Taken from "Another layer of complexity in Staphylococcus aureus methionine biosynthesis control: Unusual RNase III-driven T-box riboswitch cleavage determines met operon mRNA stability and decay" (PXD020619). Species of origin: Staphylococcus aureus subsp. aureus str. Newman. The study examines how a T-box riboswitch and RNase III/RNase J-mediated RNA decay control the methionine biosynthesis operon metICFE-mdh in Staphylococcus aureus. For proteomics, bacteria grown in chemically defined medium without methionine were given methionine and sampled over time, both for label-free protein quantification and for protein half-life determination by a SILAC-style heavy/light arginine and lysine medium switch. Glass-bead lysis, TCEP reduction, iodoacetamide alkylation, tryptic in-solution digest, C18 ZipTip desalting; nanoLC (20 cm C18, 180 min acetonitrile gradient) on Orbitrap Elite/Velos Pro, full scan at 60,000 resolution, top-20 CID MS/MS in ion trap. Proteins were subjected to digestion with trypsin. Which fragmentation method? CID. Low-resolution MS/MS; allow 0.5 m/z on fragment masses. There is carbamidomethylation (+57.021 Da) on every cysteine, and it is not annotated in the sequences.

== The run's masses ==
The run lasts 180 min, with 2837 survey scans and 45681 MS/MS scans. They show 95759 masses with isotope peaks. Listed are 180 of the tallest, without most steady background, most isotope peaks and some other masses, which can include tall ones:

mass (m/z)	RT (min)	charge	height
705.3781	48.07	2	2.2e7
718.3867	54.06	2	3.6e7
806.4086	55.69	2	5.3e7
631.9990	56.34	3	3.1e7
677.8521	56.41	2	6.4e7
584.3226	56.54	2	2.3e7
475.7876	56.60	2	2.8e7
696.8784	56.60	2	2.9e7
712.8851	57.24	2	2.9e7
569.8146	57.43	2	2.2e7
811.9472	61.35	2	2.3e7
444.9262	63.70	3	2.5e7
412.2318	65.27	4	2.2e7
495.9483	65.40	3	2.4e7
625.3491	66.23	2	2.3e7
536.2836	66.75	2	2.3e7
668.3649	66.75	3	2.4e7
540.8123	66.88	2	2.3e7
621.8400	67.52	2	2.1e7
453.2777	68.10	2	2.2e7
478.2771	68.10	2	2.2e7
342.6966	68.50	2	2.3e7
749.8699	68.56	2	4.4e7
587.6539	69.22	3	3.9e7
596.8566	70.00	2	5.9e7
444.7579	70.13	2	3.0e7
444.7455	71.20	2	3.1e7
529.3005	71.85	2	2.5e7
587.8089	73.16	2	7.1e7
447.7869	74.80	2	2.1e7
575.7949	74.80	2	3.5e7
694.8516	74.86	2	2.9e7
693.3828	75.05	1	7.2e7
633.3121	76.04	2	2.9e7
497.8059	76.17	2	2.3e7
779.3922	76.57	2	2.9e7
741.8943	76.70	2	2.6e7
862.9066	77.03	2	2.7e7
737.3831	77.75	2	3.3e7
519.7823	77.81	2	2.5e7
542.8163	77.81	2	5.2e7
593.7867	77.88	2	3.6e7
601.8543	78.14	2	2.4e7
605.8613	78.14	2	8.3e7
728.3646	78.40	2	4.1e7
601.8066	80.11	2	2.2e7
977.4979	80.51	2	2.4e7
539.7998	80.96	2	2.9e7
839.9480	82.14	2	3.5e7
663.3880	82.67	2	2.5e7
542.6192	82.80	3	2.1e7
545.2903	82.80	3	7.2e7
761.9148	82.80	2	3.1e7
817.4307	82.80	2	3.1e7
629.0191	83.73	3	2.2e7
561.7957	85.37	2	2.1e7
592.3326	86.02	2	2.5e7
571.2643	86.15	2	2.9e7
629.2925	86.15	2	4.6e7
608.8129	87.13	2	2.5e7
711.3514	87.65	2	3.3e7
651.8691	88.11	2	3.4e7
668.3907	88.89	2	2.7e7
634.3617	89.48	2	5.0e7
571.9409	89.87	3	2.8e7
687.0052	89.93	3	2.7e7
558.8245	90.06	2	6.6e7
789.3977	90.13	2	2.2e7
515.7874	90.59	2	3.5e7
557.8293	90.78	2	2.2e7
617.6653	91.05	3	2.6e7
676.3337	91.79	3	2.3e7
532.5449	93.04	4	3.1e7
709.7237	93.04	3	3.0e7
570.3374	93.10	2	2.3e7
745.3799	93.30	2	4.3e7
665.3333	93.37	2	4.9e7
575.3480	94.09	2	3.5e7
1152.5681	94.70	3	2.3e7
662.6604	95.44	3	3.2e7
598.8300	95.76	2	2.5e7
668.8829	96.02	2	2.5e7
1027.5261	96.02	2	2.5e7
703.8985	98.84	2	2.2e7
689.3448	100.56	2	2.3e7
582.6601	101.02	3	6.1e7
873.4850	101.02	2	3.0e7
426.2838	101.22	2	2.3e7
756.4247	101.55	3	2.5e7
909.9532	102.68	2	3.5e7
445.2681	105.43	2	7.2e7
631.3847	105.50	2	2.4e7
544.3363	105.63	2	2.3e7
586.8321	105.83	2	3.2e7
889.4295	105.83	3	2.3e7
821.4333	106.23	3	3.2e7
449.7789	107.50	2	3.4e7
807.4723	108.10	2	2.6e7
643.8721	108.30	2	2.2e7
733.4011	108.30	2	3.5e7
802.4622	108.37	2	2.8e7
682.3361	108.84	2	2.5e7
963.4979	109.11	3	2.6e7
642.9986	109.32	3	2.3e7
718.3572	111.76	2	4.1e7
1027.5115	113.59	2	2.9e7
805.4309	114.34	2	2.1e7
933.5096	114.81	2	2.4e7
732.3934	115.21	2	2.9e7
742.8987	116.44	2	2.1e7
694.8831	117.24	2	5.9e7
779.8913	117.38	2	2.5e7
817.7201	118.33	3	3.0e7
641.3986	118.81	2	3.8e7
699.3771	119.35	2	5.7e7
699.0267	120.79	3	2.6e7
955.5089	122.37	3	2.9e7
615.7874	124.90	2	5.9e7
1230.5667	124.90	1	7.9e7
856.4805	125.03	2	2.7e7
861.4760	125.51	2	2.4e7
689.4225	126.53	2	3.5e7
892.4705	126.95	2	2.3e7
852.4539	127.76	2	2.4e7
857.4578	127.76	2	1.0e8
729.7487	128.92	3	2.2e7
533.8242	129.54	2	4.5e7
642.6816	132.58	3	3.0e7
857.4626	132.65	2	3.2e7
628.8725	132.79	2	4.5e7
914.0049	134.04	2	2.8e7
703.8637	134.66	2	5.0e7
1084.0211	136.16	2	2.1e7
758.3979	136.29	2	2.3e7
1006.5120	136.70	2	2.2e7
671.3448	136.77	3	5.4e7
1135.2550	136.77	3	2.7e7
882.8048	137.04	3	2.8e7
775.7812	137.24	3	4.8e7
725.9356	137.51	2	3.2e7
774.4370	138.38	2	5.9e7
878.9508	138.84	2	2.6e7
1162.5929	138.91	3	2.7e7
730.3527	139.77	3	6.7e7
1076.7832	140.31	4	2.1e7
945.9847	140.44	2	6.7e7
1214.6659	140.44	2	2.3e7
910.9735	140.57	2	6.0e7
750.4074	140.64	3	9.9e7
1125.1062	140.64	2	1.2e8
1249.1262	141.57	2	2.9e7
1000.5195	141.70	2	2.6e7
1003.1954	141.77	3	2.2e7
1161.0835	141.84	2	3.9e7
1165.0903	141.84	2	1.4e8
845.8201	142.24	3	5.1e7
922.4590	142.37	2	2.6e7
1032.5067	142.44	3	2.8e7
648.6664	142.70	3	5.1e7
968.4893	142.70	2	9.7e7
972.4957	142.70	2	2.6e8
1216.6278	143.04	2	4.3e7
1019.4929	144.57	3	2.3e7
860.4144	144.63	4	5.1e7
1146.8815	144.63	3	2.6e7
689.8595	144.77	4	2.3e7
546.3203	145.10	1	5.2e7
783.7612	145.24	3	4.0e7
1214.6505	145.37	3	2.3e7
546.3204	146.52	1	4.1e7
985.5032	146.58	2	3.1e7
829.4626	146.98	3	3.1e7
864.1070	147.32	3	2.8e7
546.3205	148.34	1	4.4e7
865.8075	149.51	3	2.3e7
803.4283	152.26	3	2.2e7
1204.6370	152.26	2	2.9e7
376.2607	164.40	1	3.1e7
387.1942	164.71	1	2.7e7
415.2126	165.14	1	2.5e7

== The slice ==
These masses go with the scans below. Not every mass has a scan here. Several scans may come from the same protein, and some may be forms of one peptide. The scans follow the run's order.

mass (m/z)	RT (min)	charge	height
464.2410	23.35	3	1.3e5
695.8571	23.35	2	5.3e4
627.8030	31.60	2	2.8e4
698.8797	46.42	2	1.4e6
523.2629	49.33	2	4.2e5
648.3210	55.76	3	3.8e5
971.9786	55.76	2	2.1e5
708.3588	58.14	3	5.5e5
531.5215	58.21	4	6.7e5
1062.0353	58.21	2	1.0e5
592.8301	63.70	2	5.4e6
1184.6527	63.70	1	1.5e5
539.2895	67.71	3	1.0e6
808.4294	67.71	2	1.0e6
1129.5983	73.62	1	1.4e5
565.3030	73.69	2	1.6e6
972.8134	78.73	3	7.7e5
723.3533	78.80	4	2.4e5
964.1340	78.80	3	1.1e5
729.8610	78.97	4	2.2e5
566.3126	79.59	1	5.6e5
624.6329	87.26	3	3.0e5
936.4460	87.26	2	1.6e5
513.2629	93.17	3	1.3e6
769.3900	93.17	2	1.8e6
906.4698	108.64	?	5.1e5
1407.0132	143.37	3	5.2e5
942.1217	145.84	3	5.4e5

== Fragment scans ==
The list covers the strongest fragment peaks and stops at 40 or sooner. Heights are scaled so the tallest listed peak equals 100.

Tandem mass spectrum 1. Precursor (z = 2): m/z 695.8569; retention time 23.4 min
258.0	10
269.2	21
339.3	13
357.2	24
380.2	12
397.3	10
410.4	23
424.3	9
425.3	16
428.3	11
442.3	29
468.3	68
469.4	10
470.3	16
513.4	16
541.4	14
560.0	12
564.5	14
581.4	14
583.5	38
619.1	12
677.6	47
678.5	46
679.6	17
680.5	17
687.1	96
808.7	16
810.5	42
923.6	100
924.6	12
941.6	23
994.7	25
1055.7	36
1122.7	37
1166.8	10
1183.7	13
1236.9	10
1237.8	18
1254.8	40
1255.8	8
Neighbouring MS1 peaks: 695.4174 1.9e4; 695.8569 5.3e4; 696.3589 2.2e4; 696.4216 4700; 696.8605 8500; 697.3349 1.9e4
Peaks accounted for:
y2: 269.2
y3: 397.3
y4: 468.3
y4 isotope: 469.4
b5-NH3: 564.5
b5: 581.4
y5: 583.5
b11++ or y11-H2O++: 619.1
b6-NH3: 677.6
y6-NH3: 680.5
precursor-H2O++: 687.1
b7: 808.7
y7: 810.5
b8: 923.6
b8 isotope: 924.6
y8: 941.6
b9: 994.7
y9: 1055.7
b10: 1122.7
y10-NH3: 1166.8
y10: 1183.7
y11-NH3: 1237.8
y11: 1254.8
y11 isotope: 1255.8
Proposed sequence: K[Label:13C(6)15N(2)]AQNMINDAQNK[Label:13C(6)15N(2)]
Confidence: confident

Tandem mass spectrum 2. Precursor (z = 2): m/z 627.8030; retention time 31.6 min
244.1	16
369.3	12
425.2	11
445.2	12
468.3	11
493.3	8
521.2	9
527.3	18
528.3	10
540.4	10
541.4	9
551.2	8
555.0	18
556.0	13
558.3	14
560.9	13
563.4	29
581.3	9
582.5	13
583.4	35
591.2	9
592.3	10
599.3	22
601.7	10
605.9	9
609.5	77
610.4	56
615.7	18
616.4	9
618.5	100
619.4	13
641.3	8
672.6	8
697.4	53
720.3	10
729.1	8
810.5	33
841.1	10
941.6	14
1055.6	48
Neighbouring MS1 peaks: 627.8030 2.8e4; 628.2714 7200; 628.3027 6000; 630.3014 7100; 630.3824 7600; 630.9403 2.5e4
Compared with scan 1, this peptide measures about 136.11 Da lighter. Recurring here: that scan's y4, y5, y7, y8 and y9. Moved by the same mass: that scan's b5 to 445.2 (b4 here).
Peaks accounted for:
b4: 445.2
y4: 468.3
b5-H2O: 540.4
b5: 558.3
y5: 583.4
y10++: 592.3
precursor-H2O++: 618.5
y6: 697.4
y7: 810.5
y8: 941.6
y9: 1055.6
Proposed sequence: AQNMINDAQNK[Label:13C(6)15N(2)]
Confidence: confident

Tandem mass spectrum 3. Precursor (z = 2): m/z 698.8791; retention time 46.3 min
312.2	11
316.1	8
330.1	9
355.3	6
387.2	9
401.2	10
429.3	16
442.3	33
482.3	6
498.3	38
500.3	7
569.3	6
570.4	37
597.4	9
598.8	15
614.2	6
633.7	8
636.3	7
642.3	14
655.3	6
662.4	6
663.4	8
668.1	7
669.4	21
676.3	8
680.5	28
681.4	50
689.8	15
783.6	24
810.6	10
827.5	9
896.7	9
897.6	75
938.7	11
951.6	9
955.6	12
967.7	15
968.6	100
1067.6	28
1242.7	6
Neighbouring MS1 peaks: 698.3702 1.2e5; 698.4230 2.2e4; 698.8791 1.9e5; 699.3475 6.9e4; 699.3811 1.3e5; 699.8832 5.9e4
Peaks accounted for:
b3-H2O: 312.2
b3: 330.1
y3: 355.3
a4: 401.2
b4: 429.3
y4: 442.3
b5-H2O: 482.3
b5: 500.3
y5: 570.4
b6-NH3: 597.4
y11++: 598.8
b6: 614.2
y12++: 642.3
y6: 669.4
precursor-H2O++: 689.8
y7: 783.6
b8: 827.5
y8: 897.6
y9-NH3: 951.6
b9: 955.6
y9: 968.6
y10: 1067.6
b12: 1242.7
Proposed sequence: ISEVANNVQSTVK[Label:13C(6)15N(2)]
Confidence: confident

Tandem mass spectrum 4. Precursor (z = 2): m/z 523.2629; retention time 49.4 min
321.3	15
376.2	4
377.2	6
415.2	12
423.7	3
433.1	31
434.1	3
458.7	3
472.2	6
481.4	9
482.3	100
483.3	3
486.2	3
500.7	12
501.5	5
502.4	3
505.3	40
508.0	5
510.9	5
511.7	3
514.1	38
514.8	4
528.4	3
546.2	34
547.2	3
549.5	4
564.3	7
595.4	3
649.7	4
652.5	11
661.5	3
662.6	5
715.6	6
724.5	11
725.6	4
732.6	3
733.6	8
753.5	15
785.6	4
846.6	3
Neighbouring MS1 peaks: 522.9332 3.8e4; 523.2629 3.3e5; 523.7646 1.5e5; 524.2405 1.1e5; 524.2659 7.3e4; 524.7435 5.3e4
Peaks accounted for:
b3-H2O: 376.2
b4-H2O: 433.1
b4-H2O isotope: 434.1
y4: 482.3
y4 isotope: 483.3
precursor-H2O++: 514.1
b5-H2O: 546.2
b5-H2O isotope: 547.2
b5: 564.3
y5: 595.4
y6: 652.5
b6: 661.5
b7: 732.6
y7: 753.5
Proposed sequence: EYTGLPAER[Label:13C(6)15N(4)]
Confidence: confident

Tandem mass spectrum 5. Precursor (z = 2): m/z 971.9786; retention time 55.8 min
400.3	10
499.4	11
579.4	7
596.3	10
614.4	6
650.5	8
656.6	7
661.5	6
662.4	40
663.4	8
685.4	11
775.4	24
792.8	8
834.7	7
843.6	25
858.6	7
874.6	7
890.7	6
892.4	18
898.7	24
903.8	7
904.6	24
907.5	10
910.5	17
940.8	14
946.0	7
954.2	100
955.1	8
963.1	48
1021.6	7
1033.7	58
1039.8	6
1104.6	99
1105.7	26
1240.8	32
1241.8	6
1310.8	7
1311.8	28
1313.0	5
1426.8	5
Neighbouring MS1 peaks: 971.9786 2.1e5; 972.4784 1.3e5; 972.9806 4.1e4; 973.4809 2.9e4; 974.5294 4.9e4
Peaks accounted for:
y3: 400.3
y4: 499.4
b6-H2O: 614.4
y11++: 656.6
y5: 662.4
y5 isotope: 663.4
b7-H2O: 685.4
y6: 775.4
y15-H2O++: 834.7
y15++: 843.6
b9-H2O: 892.4
y16-H2O++: 898.7
y7: 904.6
y16++: 907.5
b9: 910.5
precursor-H2O++: 963.1
b10-H2O: 1021.6
y8: 1033.7
b10: 1039.8
y9: 1104.6
y9 isotope: 1105.7
y10: 1240.8
y10 isotope: 1241.8
y11: 1311.8
y11 isotope: 1313.0
b13-H2O: 1426.8
Proposed sequence: EQTGSEAK[Label:13C(6)15N(2)]AEEIYVNTR[Label:13C(6)15N(4)]
Confidence: confident

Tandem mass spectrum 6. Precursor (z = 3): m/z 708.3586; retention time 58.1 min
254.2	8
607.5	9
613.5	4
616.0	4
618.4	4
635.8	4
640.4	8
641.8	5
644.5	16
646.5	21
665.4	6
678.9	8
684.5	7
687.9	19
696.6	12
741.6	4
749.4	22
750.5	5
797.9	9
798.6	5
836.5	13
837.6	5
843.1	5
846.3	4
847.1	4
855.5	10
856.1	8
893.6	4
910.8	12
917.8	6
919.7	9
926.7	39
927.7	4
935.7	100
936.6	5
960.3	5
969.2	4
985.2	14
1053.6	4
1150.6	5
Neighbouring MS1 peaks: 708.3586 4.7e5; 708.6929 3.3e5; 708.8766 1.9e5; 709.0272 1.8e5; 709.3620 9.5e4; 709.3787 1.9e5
Peaks accounted for:
y2: 254.2
y17+++: 613.5
y12++: 616.0
b12++: 644.5
y18+++: 646.5
y13++: 684.5
b13++: 687.9
y14++: 741.6
y7: 749.4
y7 isotope: 750.5
y15++: 797.9
y8: 836.5
y8 isotope: 837.6
y16++: 855.5
b8: 893.6
y17-H2O++ or y17-NH3++: 910.8
y17++: 919.7
b18-H2O++: 926.7
b18++: 935.7
y18++: 969.2
b19++: 985.2
b11: 1150.6
Proposed sequence: ADVQDLNHGTVHSPSPVDVK[Label:13C(6)15N(2)]
Confidence: confident

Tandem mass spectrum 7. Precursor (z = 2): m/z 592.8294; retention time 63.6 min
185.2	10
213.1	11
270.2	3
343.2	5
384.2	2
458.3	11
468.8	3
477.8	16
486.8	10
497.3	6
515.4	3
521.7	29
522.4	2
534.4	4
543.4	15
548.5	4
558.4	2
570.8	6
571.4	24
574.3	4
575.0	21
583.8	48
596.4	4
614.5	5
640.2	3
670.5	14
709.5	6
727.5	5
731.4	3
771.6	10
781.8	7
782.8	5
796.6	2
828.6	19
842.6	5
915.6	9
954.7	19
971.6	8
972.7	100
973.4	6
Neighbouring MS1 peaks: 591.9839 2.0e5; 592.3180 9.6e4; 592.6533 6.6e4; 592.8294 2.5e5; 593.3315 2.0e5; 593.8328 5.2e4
Peaks accounted for:
y1: 185.2
b2: 213.1
b3: 270.2
y3: 343.2
y4: 458.3
y10++: 486.8
b6-H2O: 497.3
b6: 515.4
y11-H2O++: 534.4
y11++: 543.4
y5: 571.4
precursor-H2O++: 583.8
b7-H2O: 596.4
b7: 614.5
y6: 670.5
b8-H2O: 709.5
b8: 727.5
y7: 771.6
y8: 828.6
b9: 842.6
y9: 915.6
y10-H2O: 954.7
y10: 972.7
Proposed sequence: VIGSGTVLDSAR[Label:13C(6)15N(4)]
Confidence: confident

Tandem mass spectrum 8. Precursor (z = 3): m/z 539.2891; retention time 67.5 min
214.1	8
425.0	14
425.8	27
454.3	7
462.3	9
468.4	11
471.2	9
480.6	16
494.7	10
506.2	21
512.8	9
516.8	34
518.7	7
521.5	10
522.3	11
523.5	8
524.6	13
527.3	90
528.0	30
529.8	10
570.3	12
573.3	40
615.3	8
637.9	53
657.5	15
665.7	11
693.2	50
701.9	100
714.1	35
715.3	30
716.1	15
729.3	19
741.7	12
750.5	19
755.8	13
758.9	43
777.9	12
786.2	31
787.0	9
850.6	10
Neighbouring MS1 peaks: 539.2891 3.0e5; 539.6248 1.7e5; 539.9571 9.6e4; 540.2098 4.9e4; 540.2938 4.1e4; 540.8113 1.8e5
Peaks accounted for:
b2: 214.1
y11+++: 425.8
b4-NH3: 454.3
y4: 468.4
b4: 471.2
y9++: 516.8
y5-NH3: 522.3
y10++: 573.3
y11++: 637.9
y12++: 701.9
y13++: 758.9
Proposed sequence: VNQELNELHAEIAK[Label:13C(6)15N(2)]
Confidence: fairly confident

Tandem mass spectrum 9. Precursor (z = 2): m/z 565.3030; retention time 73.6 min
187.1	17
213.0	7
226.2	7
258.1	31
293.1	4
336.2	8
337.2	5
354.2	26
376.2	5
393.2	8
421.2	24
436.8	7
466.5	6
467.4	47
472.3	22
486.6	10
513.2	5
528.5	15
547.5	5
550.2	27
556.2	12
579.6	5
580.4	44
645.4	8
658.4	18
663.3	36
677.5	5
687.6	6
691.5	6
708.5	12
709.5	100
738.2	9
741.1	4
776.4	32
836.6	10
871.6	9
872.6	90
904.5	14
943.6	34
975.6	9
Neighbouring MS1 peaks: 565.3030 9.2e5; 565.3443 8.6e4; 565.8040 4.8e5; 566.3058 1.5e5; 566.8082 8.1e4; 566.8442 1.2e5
Peaks accounted for:
b2: 187.1
y2: 226.2
b3: 258.1
y3-H2O: 336.2
y3: 354.2
a4: 393.2
b4: 421.2
y7++: 436.8
y4: 467.4
y8++: 472.3
b5: 550.2
precursor-H2O++: 556.2
y5: 580.4
b6-H2O: 645.4
b6: 663.3
y6-H2O: 691.5
y6: 709.5
b7: 776.4
y7: 872.6
b8: 904.5
y8: 943.6
b9: 975.6
Proposed sequence: DAAYEIIQAK[Label:13C(6)15N(2)]
Confidence: confident

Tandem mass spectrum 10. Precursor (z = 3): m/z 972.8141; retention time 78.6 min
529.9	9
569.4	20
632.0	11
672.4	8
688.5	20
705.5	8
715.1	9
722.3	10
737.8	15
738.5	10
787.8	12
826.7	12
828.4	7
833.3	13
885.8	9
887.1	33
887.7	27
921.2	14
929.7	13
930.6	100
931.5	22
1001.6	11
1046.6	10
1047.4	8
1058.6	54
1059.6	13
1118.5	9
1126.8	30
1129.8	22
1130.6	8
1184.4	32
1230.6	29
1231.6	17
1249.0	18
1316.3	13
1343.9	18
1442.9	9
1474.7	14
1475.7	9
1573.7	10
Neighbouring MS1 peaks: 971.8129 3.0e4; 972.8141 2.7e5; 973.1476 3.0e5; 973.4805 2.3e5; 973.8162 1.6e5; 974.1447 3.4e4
Peaks accounted for:
y10++ or b9-H2O++: 529.9
y5: 569.4
b11++: 632.0
y13++: 672.4
b12++ or y6-NH3: 688.5
y6: 705.5
y14++: 722.3
b13++: 737.8
b14++: 787.8
y16++: 828.4
y24+++: 887.1
y18++ or b17-H2O++: 921.2
y8: 930.6
y8 isotope: 931.5
y9: 1001.6
y20++: 1046.6
y10: 1058.6
y10 isotope: 1059.6
y21++: 1126.8
y11: 1129.8
y11 isotope: 1130.6
y22++: 1184.4
y12: 1230.6
y12 isotope: 1231.6
y23++: 1249.0
b25++: 1316.3
y13: 1343.9
y14: 1442.9
b13: 1474.7
b13 isotope: 1475.7
b14: 1573.7
Proposed sequence: AGEYEDCK[Label:13C(6)15N(2)]DADLVVITAGAPQK[Label:13C(6)15N(2)]PGETR[Label:13C(6)15N(4)]
Confidence: confident

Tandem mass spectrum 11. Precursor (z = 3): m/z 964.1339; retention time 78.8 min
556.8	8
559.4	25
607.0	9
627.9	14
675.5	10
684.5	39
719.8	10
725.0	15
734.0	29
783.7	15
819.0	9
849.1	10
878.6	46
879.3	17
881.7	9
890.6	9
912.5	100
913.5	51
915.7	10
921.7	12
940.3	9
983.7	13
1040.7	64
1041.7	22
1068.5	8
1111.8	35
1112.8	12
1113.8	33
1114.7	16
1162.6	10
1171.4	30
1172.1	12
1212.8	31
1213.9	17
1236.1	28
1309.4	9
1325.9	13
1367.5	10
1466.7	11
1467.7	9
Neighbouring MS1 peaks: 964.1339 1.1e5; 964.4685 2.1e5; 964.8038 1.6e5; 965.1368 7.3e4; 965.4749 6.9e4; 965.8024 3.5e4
Relative to scan 10, this peptide measures about 26.04 Da lighter. Shifted by that mass, divided by the ion's charge: scan 10's y21++ to 1113.8, y22++ to 1171.4, y24+++ to 878.6.
Peaks accounted for:
y5: 559.4
y12++: 607.0
b11++: 627.9
b12++: 684.5
b13-H2O++: 725.0
b13++: 734.0
b14++: 783.7
y16++: 819.0
y24+++: 878.6
b16-H2O++: 881.7
b16++: 890.6
y8 or y18++: 912.5
y25+++: 921.7
y9: 983.7
y10: 1040.7
y10 isotope: 1041.7
b9: 1068.5
y11: 1111.8
y11 isotope: 1112.8
y21++: 1113.8
y22++: 1171.4
y12: 1212.8
y12 isotope: 1213.9
y13: 1325.9
b13: 1466.7
b13 isotope: 1467.7
Proposed sequence: AGEYEDCKDADLVVITAGAPQKPGETR
Confidence: confident

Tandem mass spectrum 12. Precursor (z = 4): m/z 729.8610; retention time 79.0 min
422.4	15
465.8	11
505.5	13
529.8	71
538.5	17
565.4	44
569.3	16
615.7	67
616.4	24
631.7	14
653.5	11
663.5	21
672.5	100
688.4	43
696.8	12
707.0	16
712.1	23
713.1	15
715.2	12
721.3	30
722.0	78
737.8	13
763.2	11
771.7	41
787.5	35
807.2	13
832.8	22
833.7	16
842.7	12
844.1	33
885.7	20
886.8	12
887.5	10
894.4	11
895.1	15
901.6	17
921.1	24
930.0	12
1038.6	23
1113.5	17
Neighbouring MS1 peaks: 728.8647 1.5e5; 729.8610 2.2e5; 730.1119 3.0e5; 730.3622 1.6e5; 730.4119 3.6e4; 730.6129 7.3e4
Same neutral mass as scan 10, at another charge and at about the same time. Recurring here: that scan's b11++, b13++, b14++, y5, y13++ and y14++.
Peaks accounted for:
y8++: 465.8
y5: 569.3
y12++: 615.7
b11++: 631.7
y13++: 672.5
b12++: 688.4
y14++: 722.0
b13++: 737.8
y15++: 771.7
b14++: 787.5
b15++: 844.1
b16++: 894.4
y18++ or b17-H2O++: 921.1
b17++: 930.0
Proposed sequence: AGEYEDCK[Label:13C(6)15N(2)]DADLVVITAGAPQK[Label:13C(6)15N(2)]PGETR[Label:13C(6)15N(4)]
Confidence: confident

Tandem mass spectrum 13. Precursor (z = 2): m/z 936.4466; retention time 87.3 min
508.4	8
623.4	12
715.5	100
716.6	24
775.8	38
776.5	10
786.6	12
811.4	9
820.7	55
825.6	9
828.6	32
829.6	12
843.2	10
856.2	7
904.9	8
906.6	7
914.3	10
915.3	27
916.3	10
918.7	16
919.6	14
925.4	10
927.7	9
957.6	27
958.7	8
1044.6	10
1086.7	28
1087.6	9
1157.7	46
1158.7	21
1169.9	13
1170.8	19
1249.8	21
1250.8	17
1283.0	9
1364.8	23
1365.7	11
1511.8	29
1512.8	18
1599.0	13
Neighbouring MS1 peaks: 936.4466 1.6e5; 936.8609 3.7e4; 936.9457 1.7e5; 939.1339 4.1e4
Peaks accounted for:
b4: 508.4
b5: 623.4
y6: 715.5
y6 isotope: 716.6
b6: 786.6
y13++: 820.7
y7: 828.6
y7 isotope: 829.6
precursor-H2O++: 927.7
y8: 957.6
y8 isotope: 958.7
b8: 1044.6
y9: 1086.7
y9 isotope: 1087.6
b9: 1157.7
b9 isotope: 1158.7
y10: 1249.8
y10 isotope: 1250.8
y11: 1364.8
y11 isotope: 1365.7
y12: 1511.8
y12 isotope: 1512.8
b13: 1599.0
Proposed sequence: TMKFDYEELPTQDVR
Confidence: confident

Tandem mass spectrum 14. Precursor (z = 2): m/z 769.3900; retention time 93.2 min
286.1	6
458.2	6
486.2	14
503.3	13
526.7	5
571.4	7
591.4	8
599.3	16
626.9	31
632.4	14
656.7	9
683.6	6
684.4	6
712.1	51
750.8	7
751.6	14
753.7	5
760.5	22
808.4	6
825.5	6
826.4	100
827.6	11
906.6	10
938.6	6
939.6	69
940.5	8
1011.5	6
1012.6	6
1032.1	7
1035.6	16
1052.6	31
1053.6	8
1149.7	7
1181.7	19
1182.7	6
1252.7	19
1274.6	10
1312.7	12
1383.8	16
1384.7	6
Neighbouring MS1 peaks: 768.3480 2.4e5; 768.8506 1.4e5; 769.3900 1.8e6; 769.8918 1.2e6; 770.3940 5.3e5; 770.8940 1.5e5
Peaks accounted for:
b3: 286.1
a5: 458.2
b5: 486.2
y4: 503.3
y9++: 526.7
a6: 571.4
y10++: 591.4
b6: 599.3
y11++: 626.9
y5: 632.4
y13++: 712.1
precursor-H2O++: 760.5
y7-H2O: 808.4
y7: 826.4
y7 isotope: 827.6
b9: 906.6
y8: 939.6
y8 isotope: 940.5
b10 or y9-NH3: 1035.6
y9: 1052.6
y9 isotope: 1053.6
b11: 1149.7
y10: 1181.7
y10 isotope: 1182.7
y11: 1252.7
b12: 1312.7
b13: 1383.8
b13 isotope: 1384.7
Proposed sequence: DGIAEILGHENYAK[Label:13C(6)15N(2)]
Confidence: confident

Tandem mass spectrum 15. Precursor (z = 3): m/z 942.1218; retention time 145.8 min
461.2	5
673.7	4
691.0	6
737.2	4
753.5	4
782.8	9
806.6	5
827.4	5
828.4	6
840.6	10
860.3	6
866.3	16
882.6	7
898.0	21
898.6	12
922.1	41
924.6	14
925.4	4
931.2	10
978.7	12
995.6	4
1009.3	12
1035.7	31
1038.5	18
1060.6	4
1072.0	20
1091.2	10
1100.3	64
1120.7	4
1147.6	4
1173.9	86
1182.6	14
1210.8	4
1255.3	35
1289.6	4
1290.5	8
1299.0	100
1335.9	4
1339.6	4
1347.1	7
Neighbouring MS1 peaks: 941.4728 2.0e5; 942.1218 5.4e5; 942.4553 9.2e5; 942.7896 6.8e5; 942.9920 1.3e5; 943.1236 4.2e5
Peaks accounted for:
b6-H2O: 737.2
y7: 827.4
y15++: 840.6
y22+++: 866.3
y23-H2O+++: 898.0
y16++: 922.1
y8-H2O: 924.6
y17++: 978.7
y18++: 1035.7
y19++: 1100.3
y20++: 1173.9
y21++: 1255.3
y22-H2O++: 1289.6
y22++: 1299.0
b23++: 1335.9
Proposed sequence: DISYFENIYDALHEDGDAELFLVK[Label:13C(6)15N(2)]
Confidence: confident

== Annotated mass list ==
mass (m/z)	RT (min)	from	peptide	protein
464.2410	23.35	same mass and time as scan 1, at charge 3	K[Label:13C(6)15N(2)]AQNMINDAQNK[Label:13C(6)15N(2)]	femX
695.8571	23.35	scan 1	K[Label:13C(6)15N(2)]AQNMINDAQNK[Label:13C(6)15N(2)]	femX
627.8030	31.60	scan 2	AQNMINDAQNK[Label:13C(6)15N(2)]	femX
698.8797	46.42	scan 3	ISEVANNVQSTVK[Label:13C(6)15N(2)]	Uncharacterized protein (A0A0H3KCE0)
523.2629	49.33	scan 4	EYTGLPAER[Label:13C(6)15N(4)]	ldh2
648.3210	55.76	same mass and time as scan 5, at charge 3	EQTGSEAK[Label:13C(6)15N(2)]AEEIYVNTR[Label:13C(6)15N(4)]	ldh2
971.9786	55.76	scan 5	EQTGSEAK[Label:13C(6)15N(2)]AEEIYVNTR[Label:13C(6)15N(4)]	ldh2
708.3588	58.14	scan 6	ADVQDLNHGTVHSPSPVDVK[Label:13C(6)15N(2)]	ldh2
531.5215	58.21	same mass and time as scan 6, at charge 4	ADVQDLNHGTVHSPSPVDVK[Label:13C(6)15N(2)]	ldh2
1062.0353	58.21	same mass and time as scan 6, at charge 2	ADVQDLNHGTVHSPSPVDVK[Label:13C(6)15N(2)]	ldh2
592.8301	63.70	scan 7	VIGSGTVLDSAR[Label:13C(6)15N(4)]	ldh2
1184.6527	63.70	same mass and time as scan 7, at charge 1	VIGSGTVLDSAR[Label:13C(6)15N(4)]	ldh2
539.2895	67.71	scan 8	VNQELNELHAEIAK[Label:13C(6)15N(2)]	femX
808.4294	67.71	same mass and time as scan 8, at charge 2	VNQELNELHAEIAK[Label:13C(6)15N(2)]	femX
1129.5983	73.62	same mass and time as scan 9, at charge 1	DAAYEIIQAK[Label:13C(6)15N(2)]	ldh2
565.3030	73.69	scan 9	DAAYEIIQAK[Label:13C(6)15N(2)]	ldh2
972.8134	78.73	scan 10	AGEYEDCK[Label:13C(6)15N(2)]DADLVVITAGAPQK[Label:13C(6)15N(2)]PGETR[Label:13C(6)15N(4)]	ldh2
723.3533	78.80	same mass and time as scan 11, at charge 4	AGEYEDCKDADLVVITAGAPQKPGETR	ldh2
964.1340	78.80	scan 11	AGEYEDCKDADLVVITAGAPQKPGETR	ldh2
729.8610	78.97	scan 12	AGEYEDCK[Label:13C(6)15N(2)]DADLVVITAGAPQK[Label:13C(6)15N(2)]PGETR[Label:13C(6)15N(4)]	ldh2
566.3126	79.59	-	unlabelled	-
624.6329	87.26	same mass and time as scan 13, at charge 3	TMKFDYEELPTQDVR	NWMN_1518
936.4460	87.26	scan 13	TMKFDYEELPTQDVR	NWMN_1518
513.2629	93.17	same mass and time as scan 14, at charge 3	DGIAEILGHENYAK[Label:13C(6)15N(2)]	Uncharacterized protein (A0A0H3KCE0)
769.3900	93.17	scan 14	DGIAEILGHENYAK[Label:13C(6)15N(2)]	Uncharacterized protein (A0A0H3KCE0)
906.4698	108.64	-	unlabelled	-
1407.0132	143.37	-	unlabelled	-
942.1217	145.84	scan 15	DISYFENIYDALHEDGDAELFLVK[Label:13C(6)15N(2)]	femX

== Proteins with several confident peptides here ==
- Scans 1, 2, 8 and 15: 4 peptides of Lipid II:glycine glycyltransferase (femX, P0C1Q0). These scans cover residues 209-232, 242-255 and 269-280 of its 421 residues.
- Scans 3 and 14: 2 peptides of Uncharacterized protein (NWMN_1135, A0A0H3KCE0). These scans cover residues 44-57 and 82-94 of its 124 residues.
- Scans 4, 5, 6, 7, 9, 10, 11 and 12: 6 peptides of L-lactate dehydrogenase 2 (ldh2, A6QK89). These scans cover residues 45-91, 134-154 and 202-228 of its 319 residues.